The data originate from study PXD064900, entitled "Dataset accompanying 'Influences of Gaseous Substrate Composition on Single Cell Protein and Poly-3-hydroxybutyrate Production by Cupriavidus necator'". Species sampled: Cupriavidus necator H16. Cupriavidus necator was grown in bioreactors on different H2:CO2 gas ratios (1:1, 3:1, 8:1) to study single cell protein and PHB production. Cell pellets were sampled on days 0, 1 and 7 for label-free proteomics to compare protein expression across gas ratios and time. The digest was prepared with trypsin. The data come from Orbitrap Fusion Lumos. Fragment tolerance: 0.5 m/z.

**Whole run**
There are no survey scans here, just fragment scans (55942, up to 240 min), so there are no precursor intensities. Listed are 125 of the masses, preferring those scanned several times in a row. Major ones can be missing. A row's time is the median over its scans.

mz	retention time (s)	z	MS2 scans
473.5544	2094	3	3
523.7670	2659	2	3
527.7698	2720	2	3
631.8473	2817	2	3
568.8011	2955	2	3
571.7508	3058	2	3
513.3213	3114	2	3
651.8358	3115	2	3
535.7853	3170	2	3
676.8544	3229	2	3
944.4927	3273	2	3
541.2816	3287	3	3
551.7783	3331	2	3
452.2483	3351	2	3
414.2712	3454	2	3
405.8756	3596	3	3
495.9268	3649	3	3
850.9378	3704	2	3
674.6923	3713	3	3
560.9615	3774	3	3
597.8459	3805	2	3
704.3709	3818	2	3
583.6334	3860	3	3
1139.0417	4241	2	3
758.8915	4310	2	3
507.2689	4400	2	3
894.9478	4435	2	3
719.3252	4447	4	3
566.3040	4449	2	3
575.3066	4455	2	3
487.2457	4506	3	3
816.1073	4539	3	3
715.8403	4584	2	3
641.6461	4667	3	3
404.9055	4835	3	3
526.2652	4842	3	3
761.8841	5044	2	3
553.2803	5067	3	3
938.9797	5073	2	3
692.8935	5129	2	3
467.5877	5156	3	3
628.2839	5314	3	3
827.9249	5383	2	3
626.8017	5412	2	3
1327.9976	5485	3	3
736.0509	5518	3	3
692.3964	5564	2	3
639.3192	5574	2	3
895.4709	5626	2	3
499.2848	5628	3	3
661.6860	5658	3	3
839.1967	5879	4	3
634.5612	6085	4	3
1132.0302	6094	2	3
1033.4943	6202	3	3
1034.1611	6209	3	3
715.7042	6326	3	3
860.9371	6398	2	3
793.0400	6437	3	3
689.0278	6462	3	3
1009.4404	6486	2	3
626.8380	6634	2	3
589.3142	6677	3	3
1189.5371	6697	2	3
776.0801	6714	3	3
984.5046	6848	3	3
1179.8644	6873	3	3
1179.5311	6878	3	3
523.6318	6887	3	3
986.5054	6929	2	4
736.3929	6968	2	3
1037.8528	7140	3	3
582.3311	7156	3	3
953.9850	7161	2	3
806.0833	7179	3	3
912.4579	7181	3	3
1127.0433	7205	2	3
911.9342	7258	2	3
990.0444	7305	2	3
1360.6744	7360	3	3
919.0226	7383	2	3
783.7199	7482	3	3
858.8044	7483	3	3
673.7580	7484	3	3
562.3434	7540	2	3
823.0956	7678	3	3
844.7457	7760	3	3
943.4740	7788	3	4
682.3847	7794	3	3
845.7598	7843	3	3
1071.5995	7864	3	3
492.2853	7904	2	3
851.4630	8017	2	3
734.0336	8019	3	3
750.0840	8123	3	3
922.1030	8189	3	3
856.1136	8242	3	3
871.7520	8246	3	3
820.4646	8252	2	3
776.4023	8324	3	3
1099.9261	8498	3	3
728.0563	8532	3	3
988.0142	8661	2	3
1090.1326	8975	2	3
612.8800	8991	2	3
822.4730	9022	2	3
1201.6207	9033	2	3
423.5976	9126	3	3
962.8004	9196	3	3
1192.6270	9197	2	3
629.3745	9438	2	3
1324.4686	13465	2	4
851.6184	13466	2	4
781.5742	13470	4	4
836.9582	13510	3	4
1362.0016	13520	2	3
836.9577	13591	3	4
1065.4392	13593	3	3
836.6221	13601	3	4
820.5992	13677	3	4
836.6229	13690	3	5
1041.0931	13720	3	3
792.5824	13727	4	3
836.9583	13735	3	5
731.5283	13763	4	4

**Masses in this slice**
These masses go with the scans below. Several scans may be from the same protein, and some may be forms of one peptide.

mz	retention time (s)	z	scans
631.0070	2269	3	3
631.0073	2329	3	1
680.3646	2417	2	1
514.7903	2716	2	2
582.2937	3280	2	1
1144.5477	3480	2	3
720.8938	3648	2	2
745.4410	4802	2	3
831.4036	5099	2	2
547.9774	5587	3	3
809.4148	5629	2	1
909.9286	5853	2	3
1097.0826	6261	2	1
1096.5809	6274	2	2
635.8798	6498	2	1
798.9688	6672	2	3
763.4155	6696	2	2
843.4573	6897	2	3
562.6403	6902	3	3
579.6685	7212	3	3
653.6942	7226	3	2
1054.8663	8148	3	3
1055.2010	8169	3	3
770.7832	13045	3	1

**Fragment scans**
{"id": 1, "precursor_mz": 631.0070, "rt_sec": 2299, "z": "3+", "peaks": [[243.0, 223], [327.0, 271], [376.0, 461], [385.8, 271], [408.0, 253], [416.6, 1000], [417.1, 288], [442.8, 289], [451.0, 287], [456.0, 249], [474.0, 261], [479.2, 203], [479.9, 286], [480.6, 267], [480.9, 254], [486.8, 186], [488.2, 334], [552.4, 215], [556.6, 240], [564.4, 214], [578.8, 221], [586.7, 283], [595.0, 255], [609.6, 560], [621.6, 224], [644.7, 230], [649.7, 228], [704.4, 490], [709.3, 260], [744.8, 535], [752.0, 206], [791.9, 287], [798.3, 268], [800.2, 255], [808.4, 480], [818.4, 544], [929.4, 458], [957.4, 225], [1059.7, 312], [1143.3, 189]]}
Candidate: M(+15.99)QKATQQLQNTSQLKK [99%]
From: Large ribosomal subunit protein uL29 (rpmC, Q0K627)
Labelled peaks: 818.4 -> y7, 474.0 -> y8++, 1059.7 -> y9, 709.3 -> y12++, 744.8 -> y13++, 808.4 -> y14++, 416.6 -> b7++, 644.7 -> b11++, 376.0 -> a3, 704.4 -> y6 or b6

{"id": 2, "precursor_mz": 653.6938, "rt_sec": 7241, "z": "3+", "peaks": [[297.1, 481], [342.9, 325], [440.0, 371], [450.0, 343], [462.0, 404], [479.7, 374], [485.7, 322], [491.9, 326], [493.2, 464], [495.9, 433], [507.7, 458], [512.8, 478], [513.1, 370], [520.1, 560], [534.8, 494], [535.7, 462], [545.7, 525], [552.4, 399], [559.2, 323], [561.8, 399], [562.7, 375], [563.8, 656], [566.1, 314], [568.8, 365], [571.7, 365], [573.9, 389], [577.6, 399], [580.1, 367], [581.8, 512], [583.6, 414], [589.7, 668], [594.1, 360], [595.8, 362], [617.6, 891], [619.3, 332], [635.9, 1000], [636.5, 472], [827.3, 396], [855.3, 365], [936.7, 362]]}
Candidate: no reliable match

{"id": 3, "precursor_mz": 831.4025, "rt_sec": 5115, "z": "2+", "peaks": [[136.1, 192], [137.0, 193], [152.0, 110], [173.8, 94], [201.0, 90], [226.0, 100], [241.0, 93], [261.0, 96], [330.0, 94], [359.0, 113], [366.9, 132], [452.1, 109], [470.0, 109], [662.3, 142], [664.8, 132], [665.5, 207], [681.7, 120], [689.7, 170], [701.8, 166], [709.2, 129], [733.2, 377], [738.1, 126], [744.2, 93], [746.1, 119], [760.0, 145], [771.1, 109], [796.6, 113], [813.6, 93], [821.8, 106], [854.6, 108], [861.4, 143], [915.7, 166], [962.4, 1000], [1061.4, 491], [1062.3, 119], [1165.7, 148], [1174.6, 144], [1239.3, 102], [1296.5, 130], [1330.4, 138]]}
Candidate: GGDEELVTQAAETSVR [90%]
From: Protein HflK (hflC2, Q0K969)
Labelled peaks: 662.3 -> y6, 733.2 -> y7, 861.4 -> y8, 962.4 -> y9, 1061.4 -> y10, 1174.6 -> y11, 359.0 -> b4, 470.0 -> b5-H2O, 1062.3 -> y10 isotope

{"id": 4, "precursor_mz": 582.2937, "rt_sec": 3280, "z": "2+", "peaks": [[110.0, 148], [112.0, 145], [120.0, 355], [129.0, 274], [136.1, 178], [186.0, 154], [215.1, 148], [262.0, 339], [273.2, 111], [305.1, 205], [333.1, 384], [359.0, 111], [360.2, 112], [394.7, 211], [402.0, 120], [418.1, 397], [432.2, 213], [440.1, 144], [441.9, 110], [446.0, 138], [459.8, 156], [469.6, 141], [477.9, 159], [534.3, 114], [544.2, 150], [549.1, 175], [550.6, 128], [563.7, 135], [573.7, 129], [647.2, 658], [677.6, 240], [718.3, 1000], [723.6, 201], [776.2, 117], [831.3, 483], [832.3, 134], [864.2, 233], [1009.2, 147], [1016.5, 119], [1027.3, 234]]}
Candidate: FGGAIASQAGER [99%]
From: Acyl-CoA synthetase (H16_A2978, Q0K7G7)
Labelled peaks: 432.2 -> y4, 647.2 -> y6, 718.3 -> y7, 360.2 -> y7++, 831.3 -> y8, 1016.5 -> y11, 262.0 -> b3, 333.1 -> b4, 305.1 -> a4, 418.1 -> a5, 832.3 -> y8 isotope

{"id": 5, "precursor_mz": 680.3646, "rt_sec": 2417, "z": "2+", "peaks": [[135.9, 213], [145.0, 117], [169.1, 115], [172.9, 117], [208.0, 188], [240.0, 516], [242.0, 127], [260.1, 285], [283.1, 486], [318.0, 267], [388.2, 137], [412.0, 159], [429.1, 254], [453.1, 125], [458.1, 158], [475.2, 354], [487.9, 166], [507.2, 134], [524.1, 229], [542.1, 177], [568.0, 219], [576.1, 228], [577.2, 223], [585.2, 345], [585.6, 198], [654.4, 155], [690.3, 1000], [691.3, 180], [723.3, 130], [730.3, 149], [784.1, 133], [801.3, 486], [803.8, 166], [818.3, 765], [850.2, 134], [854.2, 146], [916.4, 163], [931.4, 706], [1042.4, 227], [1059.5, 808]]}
Candidate: ATQQLQNTSQLK [99%]
From: Large ribosomal subunit protein uL29 (rpmC, Q0K627)
Labelled peaks: 260.1 -> y2, 388.2 -> y3, 475.2 -> y4, 576.1 -> y5, 690.3 -> y6, 818.3 -> y7, 931.4 -> y8, 1059.5 -> y9, 172.9 -> b2, 429.1 -> b4, 542.1 -> b5, 242.0 -> y2-H2O, 458.1 -> y4-NH3, 801.3 -> y7-NH3, 1042.4 -> y9-NH3, 585.2 -> y10-H2O++, 283.1 -> b3-H2O, 412.0 -> b4-NH3, 524.1 -> b5-H2O, 145.0 -> a2, 691.3 -> y6 isotope

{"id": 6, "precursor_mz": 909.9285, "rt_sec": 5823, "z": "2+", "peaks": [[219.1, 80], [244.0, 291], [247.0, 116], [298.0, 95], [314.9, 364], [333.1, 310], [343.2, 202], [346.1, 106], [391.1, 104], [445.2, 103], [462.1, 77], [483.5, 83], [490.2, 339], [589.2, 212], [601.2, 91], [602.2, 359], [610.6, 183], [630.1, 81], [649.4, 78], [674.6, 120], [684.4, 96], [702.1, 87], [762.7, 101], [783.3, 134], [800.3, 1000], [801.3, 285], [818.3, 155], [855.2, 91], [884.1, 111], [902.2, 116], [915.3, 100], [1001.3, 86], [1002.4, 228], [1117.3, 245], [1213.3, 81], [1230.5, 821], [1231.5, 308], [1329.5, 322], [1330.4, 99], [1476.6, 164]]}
Candidate: AGDVFVLDSDPTPGDGTR [99%]
From: Pyruvate kinase (pyk2, Q0K5R1)
Labelled peaks: 333.1 -> y3, 602.2 -> y6, 800.3 -> y8, 915.3 -> y9, 1002.4 -> y10, 1117.3 -> y11, 1230.5 -> y12, 1329.5 -> y13, 1476.6 -> y14, 244.0 -> b3, 343.2 -> b4, 490.2 -> b5, 589.2 -> b6, 783.3 -> y8-NH3, 684.4 -> b7-H2O, 1001.3 -> b10-H2O, 462.1 -> a5, 801.3 -> y8 isotope, 1231.5 -> y12 isotope, 1330.4 -> y13 isotope

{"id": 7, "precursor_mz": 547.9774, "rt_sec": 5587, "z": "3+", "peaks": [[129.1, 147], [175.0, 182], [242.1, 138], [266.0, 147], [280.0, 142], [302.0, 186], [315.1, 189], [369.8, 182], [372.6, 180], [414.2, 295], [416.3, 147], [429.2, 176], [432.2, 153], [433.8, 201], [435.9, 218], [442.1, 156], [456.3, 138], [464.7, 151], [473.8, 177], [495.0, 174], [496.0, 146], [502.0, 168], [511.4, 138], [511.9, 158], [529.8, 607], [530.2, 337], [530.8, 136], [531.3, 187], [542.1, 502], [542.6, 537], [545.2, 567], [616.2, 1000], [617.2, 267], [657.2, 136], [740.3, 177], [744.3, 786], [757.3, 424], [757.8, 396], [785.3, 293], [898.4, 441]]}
Candidate: KGEDIELLKAELQR [99%]
From: Small ribosomal subunit protein uS3 (rpsC, Q0K625)
Labelled peaks: 175.0 -> y1, 416.3 -> y3, 545.2 -> y4, 616.2 -> y5, 744.3 -> y6, 372.6 -> y6++, 429.2 -> y7++, 757.3 -> y13++, 315.1 -> b3, 785.3 -> b7, 898.4 -> b8, 542.1 -> p-H2O+++, 617.2 -> y5 isotope

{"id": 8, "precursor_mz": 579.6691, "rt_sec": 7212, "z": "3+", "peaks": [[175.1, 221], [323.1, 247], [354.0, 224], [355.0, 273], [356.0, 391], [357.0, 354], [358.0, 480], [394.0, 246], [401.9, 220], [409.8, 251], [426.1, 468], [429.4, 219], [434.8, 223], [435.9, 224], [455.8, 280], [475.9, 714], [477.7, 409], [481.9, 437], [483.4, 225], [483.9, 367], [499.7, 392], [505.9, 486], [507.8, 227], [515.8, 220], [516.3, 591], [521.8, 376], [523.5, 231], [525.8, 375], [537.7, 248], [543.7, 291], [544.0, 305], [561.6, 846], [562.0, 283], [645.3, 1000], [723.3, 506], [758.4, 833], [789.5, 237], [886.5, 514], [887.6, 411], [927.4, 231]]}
Candidate: IEKPAALQQLEEIVR [90%]
From: Pyruvate kinase (pyk2, Q0K5R1)
Labelled peaks: 175.1 -> y1, 516.3 -> y4, 645.3 -> y5, 323.1 -> y5++, 758.4 -> y6, 886.5 -> y7, 507.8 -> y8++, 723.3 -> b7, 426.1 -> b8++, 434.8 -> y7-H2O++

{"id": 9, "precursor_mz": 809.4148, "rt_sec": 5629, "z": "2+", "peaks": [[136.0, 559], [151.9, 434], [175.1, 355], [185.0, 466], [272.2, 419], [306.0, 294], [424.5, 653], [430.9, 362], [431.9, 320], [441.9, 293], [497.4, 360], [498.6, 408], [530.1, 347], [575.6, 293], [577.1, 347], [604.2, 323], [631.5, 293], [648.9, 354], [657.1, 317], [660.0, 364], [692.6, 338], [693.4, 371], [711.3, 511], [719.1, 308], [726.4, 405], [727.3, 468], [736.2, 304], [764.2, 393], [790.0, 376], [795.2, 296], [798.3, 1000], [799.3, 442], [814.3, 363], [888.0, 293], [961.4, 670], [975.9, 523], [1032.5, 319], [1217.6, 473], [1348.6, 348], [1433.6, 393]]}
Candidate: AISEGQAYANDILPR [99%]
From: Protein HflK (hflC2, Q0K969)
Labelled peaks: 175.1 -> y1, 727.3 -> y6, 798.3 -> y7, 961.4 -> y8, 1032.5 -> y9, 1217.6 -> y11, 1433.6 -> y13, 185.0 -> b2, 657.1 -> b7, 272.2 -> y2 or b3, 136.0 -> imm. Y, 799.3 -> y7 isotope

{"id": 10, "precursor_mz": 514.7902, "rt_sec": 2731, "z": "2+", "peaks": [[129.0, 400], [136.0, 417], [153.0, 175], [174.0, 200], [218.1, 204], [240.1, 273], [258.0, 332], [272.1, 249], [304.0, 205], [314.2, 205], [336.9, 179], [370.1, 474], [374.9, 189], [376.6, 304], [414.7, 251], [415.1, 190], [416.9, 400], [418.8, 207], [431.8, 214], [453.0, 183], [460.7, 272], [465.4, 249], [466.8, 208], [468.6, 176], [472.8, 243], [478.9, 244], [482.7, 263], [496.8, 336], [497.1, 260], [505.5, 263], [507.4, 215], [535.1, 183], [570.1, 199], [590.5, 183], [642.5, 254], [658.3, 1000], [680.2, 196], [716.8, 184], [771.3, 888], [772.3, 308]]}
Candidate: EQIAQQLAK [90%]
From: Protein HflK (hflC2, Q0K969)
Labelled peaks: 218.1 -> y2, 658.3 -> y6, 771.3 -> y7, 258.0 -> b2, 570.1 -> b5, 129.0 -> y1-H2O, 314.2 -> y3-NH3, 240.1 -> b2-H2O, 680.2 -> b6-H2O, 505.5 -> p-H2O++, 772.3 -> y7 isotope

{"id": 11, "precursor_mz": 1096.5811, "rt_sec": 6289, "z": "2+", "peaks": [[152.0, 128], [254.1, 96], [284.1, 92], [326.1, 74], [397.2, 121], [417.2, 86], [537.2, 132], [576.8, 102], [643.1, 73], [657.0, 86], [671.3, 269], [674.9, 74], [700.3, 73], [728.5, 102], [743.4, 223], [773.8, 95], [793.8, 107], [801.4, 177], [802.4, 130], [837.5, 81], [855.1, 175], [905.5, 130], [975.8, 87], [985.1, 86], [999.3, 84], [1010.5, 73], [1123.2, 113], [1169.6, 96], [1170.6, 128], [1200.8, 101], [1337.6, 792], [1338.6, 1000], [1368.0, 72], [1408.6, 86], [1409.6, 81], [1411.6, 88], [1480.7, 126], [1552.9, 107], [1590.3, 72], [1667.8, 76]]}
Candidate: IAVLQTSAAPAPGVDTPADLER [90%]
From: 3-deoxy-manno-octulosonate cytidylyltransferase (kdsB, Q0KE19)
Labelled peaks: 417.2 -> y3, 700.3 -> y6, 801.4 -> y7, 1169.6 -> y11, 1337.6 -> y13, 1408.6 -> y14, 1667.8 -> y17, 284.1 -> b3, 397.2 -> b4, 837.5 -> b9-H2O, 1409.6 -> y14 isotope

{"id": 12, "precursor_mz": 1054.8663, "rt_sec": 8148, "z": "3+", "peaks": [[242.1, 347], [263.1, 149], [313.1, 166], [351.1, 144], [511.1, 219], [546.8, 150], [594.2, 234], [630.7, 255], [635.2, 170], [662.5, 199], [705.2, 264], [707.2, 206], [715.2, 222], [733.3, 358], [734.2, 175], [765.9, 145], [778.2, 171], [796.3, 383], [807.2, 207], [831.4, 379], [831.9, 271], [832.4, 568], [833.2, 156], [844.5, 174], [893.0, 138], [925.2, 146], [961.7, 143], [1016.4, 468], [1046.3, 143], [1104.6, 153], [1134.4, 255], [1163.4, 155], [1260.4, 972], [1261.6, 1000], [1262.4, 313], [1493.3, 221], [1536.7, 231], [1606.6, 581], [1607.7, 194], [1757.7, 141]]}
Candidate: AAVAEGYAVPGDQITIAAGM(+15.99)PFGQGGTTNLLR [90%]
From: Pyruvate kinase (pyk2, Q0K5R1)
Labelled peaks: 831.4 -> y8, 1016.4 -> y10, 1163.4 -> y11, 1260.4 -> y12, 630.7 -> y12++, 1606.6 -> y16, 242.1 -> b3, 313.1 -> b4, 662.5 -> b7, 733.3 -> b8, 832.4 -> b9, 715.2 -> b8-H2O, 734.2 -> b8 isotope, 833.2 -> b9 isotope, 1607.7 -> y16 isotope

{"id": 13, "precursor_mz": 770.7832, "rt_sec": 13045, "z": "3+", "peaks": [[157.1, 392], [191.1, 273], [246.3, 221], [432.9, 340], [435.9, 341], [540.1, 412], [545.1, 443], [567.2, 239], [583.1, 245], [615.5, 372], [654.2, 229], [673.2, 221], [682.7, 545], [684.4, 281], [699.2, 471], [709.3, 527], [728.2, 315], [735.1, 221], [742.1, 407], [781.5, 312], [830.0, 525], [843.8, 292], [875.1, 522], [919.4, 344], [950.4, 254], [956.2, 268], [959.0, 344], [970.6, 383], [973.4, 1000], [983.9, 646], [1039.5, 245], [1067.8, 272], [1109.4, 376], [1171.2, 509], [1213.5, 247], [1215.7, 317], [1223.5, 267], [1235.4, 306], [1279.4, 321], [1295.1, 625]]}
Candidate: no confident match

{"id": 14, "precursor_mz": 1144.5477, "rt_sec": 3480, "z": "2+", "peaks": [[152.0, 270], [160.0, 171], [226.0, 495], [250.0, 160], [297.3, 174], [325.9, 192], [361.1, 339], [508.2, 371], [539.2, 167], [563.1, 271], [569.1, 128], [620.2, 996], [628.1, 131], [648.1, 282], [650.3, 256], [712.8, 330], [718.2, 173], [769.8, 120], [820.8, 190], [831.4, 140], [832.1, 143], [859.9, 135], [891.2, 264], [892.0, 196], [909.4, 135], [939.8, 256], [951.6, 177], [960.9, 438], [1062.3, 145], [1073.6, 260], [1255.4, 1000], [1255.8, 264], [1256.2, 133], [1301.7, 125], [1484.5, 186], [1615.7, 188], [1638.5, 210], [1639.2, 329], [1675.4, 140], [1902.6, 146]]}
Candidate: AAPQPGQPGAASPPASAPDASTDAR [90%]
From: Protein HflK (hflC2, Q0K969)
Labelled peaks: 361.1 -> y3, 620.2 -> y6, 832.1 -> y8, 1255.4 -> y13, 628.1 -> y13++, 1484.5 -> y16, 1638.5 -> y18, 960.9 -> y21++, 1073.6 -> y23++, 650.3 -> b7, 718.2 -> y7-NH3

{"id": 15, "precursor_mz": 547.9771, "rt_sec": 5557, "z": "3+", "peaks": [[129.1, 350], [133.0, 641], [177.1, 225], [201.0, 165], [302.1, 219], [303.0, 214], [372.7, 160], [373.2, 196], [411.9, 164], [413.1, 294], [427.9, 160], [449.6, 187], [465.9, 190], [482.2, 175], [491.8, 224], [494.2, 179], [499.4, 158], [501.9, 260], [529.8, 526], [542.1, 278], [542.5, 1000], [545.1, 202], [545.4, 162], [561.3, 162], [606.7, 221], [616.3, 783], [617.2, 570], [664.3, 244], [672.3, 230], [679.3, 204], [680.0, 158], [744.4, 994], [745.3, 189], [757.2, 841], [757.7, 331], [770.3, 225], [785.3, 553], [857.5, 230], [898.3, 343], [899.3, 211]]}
The same precursor as scan 7. Shared peaks include that scan's b7, b8, y4, y5, y6, y6++ and y13++.
Candidate: KGEDIELLKAELQR [99%]
From: Small ribosomal subunit protein uS3 (rpsC, Q0K625)
Labelled peaks: 545.1 -> y4, 616.3 -> y5, 744.4 -> y6, 372.7 -> y6++, 857.5 -> y7, 606.7 -> y10++, 664.3 -> y11++, 757.2 -> y13++, 672.3 -> b6, 785.3 -> b7, 898.3 -> b8, 449.6 -> b8++, 413.1 -> b4-NH3, 542.1 -> p-H2O+++, 745.3 -> y6 isotope, 899.3 -> b8 isotope

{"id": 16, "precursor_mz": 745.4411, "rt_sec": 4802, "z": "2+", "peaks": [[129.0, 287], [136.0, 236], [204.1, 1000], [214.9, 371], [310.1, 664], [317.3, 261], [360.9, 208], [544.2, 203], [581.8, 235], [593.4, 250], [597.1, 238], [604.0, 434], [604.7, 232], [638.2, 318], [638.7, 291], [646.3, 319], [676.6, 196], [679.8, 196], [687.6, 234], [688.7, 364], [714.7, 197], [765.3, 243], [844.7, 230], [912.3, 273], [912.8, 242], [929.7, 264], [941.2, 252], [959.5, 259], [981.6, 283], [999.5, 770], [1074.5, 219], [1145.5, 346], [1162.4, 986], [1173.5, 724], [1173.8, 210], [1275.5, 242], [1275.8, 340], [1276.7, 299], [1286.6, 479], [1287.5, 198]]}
Candidate: ITIYSSRPGVVIGK [99%]
From: Small ribosomal subunit protein uS3 (rpsC, Q0K625)
Labelled peaks: 204.1 -> y2, 317.3 -> y3, 912.3 -> y9, 999.5 -> y10, 1162.4 -> y11, 581.8 -> y11++, 1275.8 -> y12, 638.2 -> y12++, 688.7 -> y13++, 214.9 -> b2, 1074.5 -> b10, 1173.5 -> b11, 1286.6 -> b12, 129.0 -> y1-H2O, 679.8 -> y13-H2O++, 310.1 -> b3-H2O, 136.0 -> imm. Y, 1276.7 -> y12 isotope, 1287.5 -> b12 isotope

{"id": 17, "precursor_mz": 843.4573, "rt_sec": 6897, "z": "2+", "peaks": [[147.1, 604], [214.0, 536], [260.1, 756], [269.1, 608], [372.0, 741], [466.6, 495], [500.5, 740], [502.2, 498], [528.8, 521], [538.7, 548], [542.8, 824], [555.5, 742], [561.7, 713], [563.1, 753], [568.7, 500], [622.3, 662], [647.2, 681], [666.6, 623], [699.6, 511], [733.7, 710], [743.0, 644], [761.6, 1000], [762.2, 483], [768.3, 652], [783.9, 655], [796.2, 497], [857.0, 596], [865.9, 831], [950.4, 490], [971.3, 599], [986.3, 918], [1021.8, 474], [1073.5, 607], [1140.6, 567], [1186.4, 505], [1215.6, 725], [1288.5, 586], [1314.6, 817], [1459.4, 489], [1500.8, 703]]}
Candidate: GKDAAGLNQELSELLK [99%]
From: Large ribosomal subunit protein uL29 (rpmC, Q0K627)
Labelled peaks: 147.1 -> y1, 260.1 -> y2, 502.2 -> y4, 1073.5 -> y9, 1186.4 -> y10, 622.3 -> y11++, 1314.6 -> y12, 1500.8 -> y14, 372.0 -> b4

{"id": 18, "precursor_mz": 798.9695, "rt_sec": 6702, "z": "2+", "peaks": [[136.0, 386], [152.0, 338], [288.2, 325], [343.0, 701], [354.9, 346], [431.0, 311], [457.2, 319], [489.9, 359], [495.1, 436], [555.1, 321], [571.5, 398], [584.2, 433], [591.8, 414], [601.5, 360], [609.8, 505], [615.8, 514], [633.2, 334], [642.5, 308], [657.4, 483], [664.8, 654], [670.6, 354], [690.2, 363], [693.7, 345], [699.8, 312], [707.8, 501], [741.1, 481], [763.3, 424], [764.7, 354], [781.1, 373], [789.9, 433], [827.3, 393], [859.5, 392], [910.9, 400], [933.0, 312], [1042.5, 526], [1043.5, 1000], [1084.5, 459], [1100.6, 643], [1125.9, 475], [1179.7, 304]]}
Candidate: IVATLGPASTDIAVIR [90%]
From: Pyruvate kinase (pyk2, Q0K5R1)
Labelled peaks: 288.2 -> y2, 571.5 -> y5, 1042.5 -> y10, 657.4 -> y13++, 789.9 -> p-H2O++

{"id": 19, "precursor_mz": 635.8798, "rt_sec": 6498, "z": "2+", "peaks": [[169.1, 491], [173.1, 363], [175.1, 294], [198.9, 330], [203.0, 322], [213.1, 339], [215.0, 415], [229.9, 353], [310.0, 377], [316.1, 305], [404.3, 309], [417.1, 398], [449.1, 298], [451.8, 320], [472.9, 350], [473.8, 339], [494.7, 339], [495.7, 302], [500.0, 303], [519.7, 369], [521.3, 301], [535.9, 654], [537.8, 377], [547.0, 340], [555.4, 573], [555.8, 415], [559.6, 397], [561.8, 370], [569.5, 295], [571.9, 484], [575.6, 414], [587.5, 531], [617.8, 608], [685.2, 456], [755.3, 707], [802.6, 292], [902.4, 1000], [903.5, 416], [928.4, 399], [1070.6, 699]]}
Candidate: TVPAFTVVIPAR [99%]
From: 3-deoxy-manno-octulosonate cytidylyltransferase (kdsB, Q0KE19)
Labelled peaks: 175.1 -> y1, 555.4 -> y5, 755.3 -> y7, 902.4 -> y8, 451.8 -> y8++, 1070.6 -> y10, 535.9 -> y10++, 928.4 -> b9, 173.1 -> a2, 903.5 -> y8 isotope

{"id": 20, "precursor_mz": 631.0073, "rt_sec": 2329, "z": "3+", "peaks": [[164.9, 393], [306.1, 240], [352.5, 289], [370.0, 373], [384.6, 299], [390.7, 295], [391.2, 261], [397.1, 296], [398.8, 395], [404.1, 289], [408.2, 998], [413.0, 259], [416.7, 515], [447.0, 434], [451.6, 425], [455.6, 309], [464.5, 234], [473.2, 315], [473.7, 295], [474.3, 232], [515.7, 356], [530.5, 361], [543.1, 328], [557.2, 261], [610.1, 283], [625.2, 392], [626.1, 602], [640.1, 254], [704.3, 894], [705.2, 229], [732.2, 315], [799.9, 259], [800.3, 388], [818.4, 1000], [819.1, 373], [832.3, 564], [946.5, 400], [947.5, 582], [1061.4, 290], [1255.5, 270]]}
The same precursor as scan 1. Recurring here: scan 1's b7++, y7 and y8++.
Candidate: M(+15.99)QKATQQLQNTSQLKK [90%]
From: Large ribosomal subunit protein uL29 (rpmC, Q0K627)
Labelled peaks: 704.3 -> y6, 818.4 -> y7, 946.5 -> y8, 473.7 -> y8++, 530.5 -> y9++, 404.1 -> b3, 832.3 -> b7, 416.7 -> b7++, 352.5 -> b6++ or y6++, 473.2 -> b8++ or y12+++, 625.2 -> p-H2O+++, 705.2 -> y6 isotope

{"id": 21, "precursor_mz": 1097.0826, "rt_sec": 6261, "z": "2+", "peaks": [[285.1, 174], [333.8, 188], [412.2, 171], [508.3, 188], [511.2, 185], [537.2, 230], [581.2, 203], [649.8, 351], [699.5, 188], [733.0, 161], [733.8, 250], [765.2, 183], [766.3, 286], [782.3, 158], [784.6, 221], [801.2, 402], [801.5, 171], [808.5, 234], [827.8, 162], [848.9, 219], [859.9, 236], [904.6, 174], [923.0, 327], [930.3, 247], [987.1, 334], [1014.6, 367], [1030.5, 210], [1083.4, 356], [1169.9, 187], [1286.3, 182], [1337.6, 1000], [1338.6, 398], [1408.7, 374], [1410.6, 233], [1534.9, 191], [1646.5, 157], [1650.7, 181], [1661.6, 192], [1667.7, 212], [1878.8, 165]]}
Candidate: IAVLQTSAAPAPGVDTPADLER as its M+1 isotope [60%]
From: 3-deoxy-manno-octulosonate cytidylyltransferase (kdsB, Q0KE19), if the peptide is right
Labelled peaks: 801.2 -> y7, 1337.6 -> y13, 1408.7 -> y14, 1667.7 -> y17, 1650.7 -> y17-NH3, 508.3 -> b5-NH3, 766.3 -> b8-H2O, 1338.6 -> y13 isotope

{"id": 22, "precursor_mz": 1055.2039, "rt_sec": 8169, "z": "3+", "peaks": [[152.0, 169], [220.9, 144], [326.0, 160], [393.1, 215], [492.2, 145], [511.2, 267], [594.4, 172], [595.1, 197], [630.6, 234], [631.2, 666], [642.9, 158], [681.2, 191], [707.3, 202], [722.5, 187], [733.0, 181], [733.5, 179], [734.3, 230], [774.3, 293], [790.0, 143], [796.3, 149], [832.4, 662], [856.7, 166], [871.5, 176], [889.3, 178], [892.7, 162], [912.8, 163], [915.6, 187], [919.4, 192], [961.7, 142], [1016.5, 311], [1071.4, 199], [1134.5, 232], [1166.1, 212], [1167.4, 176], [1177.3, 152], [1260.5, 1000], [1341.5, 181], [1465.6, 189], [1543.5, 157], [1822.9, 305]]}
Candidate: AAVAEGYAVPGDQITIAAGM(+15.99)PFGQGGTTNLLR as its M+1 isotope [60%]
From: Pyruvate kinase (pyk2, Q0K5R1), if the peptide is right
Labelled peaks: 774.3 -> y7, 1016.5 -> y10, 1260.5 -> y12, 631.2 -> y12++, 1166.1 -> y23++, 832.4 -> b9, 722.5 -> b15++, 733.0 -> y14++ or b8

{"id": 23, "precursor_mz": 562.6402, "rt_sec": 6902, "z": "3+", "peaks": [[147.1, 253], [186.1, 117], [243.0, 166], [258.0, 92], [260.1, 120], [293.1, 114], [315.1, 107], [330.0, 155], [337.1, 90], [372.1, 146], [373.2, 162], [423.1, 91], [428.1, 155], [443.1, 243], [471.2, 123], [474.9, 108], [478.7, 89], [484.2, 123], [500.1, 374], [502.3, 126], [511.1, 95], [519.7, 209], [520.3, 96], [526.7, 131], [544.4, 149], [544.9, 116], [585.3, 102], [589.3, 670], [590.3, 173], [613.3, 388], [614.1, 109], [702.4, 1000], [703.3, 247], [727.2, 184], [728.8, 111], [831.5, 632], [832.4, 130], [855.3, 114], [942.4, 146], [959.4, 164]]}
Same neutral mass as scan 17, in a different charge state and at about the same time. Recurring here: scan 17's b4, y1, y2 and y4.
Candidate: GKDAAGLNQELSELLK [99%]
From: Large ribosomal subunit protein uL29 (rpmC, Q0K627)
Labelled peaks: 147.1 -> y1, 260.1 -> y2, 373.2 -> y3, 502.3 -> y4, 589.3 -> y5, 702.4 -> y6, 831.5 -> y7, 959.4 -> y8, 186.1 -> b2, 372.1 -> b4, 443.1 -> b5, 500.1 -> b6, 613.3 -> b7, 727.2 -> b8, 855.3 -> b9, 428.1 -> b9++, 942.4 -> y8-NH3, 471.2 -> y8-H2O++, 590.3 -> y5 isotope, 614.1 -> b7 isotope, 703.3 -> y6 isotope, 832.4 -> y7 isotope

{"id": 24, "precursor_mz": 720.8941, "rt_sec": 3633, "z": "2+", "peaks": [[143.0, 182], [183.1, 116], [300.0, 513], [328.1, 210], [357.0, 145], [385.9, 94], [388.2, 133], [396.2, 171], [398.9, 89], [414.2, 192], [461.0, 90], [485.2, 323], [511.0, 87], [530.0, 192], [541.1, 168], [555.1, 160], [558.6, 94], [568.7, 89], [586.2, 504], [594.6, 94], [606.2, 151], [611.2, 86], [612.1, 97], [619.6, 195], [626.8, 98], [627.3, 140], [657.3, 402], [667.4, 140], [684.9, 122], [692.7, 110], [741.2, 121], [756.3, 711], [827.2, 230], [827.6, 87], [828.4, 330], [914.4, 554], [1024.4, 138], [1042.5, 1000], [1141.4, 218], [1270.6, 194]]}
Candidate: VAEVGASAVATAPAAR [99%]
From: Pyruvate kinase (pyk2, Q0K5R1)
Labelled peaks: 414.2 -> y4, 485.2 -> y5, 586.2 -> y6, 657.3 -> y7, 756.3 -> y8, 914.4 -> y10, 1042.5 -> y12, 1141.4 -> y13, 1270.6 -> y14, 300.0 -> b3, 1024.4 -> y12-H2O, 626.8 -> y14-H2O++, 143.0 -> a2

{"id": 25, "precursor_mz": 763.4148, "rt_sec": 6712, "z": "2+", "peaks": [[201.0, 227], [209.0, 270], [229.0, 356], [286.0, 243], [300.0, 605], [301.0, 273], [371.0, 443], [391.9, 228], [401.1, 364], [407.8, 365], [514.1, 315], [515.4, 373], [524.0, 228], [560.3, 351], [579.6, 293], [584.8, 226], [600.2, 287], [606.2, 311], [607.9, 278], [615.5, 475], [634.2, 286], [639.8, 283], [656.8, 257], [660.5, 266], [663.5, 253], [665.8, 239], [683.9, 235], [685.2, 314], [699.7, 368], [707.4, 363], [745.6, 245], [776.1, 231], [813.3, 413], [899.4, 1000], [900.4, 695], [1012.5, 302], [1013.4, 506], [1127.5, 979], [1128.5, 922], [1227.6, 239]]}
Candidate: IDAVDISPDALAVAR [99%]
From: Ribosomal protein uL3 glutamine methyltransferase (dam, Q0KA01)
Labelled peaks: 600.2 -> y6, 899.4 -> y9, 1012.5 -> y10, 1127.5 -> y11, 707.4 -> y14++, 229.0 -> b2, 300.0 -> b3, 514.1 -> b5, 201.0 -> a2, 900.4 -> y9 isotope

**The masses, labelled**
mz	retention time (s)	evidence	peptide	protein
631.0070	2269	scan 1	M(+15.99)QKATQQLQNTSQLKK	rpmC
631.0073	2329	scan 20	M(+15.99)QKATQQLQNTSQLKK	rpmC
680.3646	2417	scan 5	ATQQLQNTSQLK	rpmC
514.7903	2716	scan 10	EQIAQQLAK	hflC2
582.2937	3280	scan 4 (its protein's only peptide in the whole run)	FGGAIASQAGER	Acyl-CoA synthetase (Q0K7G7) (rests on one peptide)
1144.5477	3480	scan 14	AAPQPGQPGAASPPASAPDASTDAR	hflC2
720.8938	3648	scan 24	VAEVGASAVATAPAAR	pyk2
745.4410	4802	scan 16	ITIYSSRPGVVIGK	rpsC
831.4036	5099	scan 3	GGDEELVTQAAETSVR	hflC2
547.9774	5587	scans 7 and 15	KGEDIELLKAELQR	rpsC
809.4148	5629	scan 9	AISEGQAYANDILPR	hflC2
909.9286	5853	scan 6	AGDVFVLDSDPTPGDGTR	pyk2
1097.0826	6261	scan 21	IAVLQTSAAPAPGVDTPADLER as its M+1 isotope (uncertain)	kdsB, if the peptide is right
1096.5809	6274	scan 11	IAVLQTSAAPAPGVDTPADLER	kdsB
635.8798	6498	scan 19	TVPAFTVVIPAR	kdsB
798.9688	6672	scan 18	IVATLGPASTDIAVIR	pyk2
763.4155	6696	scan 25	IDAVDISPDALAVAR	dam
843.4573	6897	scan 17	GKDAAGLNQELSELLK	rpmC
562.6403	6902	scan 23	GKDAAGLNQELSELLK	rpmC
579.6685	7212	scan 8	IEKPAALQQLEEIVR	pyk2
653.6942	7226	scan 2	not assigned	-
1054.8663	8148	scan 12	AAVAEGYAVPGDQITIAAGM(+15.99)PFGQGGTTNLLR	pyk2
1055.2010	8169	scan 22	AAVAEGYAVPGDQITIAAGM(+15.99)PFGQGGTTNLLR as its M+1 isotope (uncertain)	pyk2, if the peptide is right
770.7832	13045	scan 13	not assigned	-

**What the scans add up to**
- Scans 1, 5, 17, 20 and 23: 3 peptides of Large ribosomal subunit protein uL29 (rpmC, Q0K627). These scans cover residues 8-23 and 30-45 of its 64 residues.
- Scans 3, 9, 10 and 14: 4 peptides of Protein HflK (hflC2, Q0K969). These scans cover residues 227-242, 259-267, 313-327 and 416-440 of its 453 residues.
- Scans 6, 8, 12, 18 and 24: 5 peptides of Pyruvate kinase (pyk2, Q0K5R1). These scans cover residues 9-24, 89-106, 218-232 and 435-482 of its 487 residues. Scan 22 may belong here too.
- Scans 7, 15 and 16: 2 peptides of Small ribosomal subunit protein uS3 (rpsC, Q0K625). These scans cover residues 66-93 of its 265 residues.
- Scans 11 and 19: 2 peptides of 3-deoxy-manno-octulosonate cytidylyltransferase (kdsB, Q0KE19). These scans cover residues 2-13 and 234-255 of its 269 residues. Scan 21 may belong here too.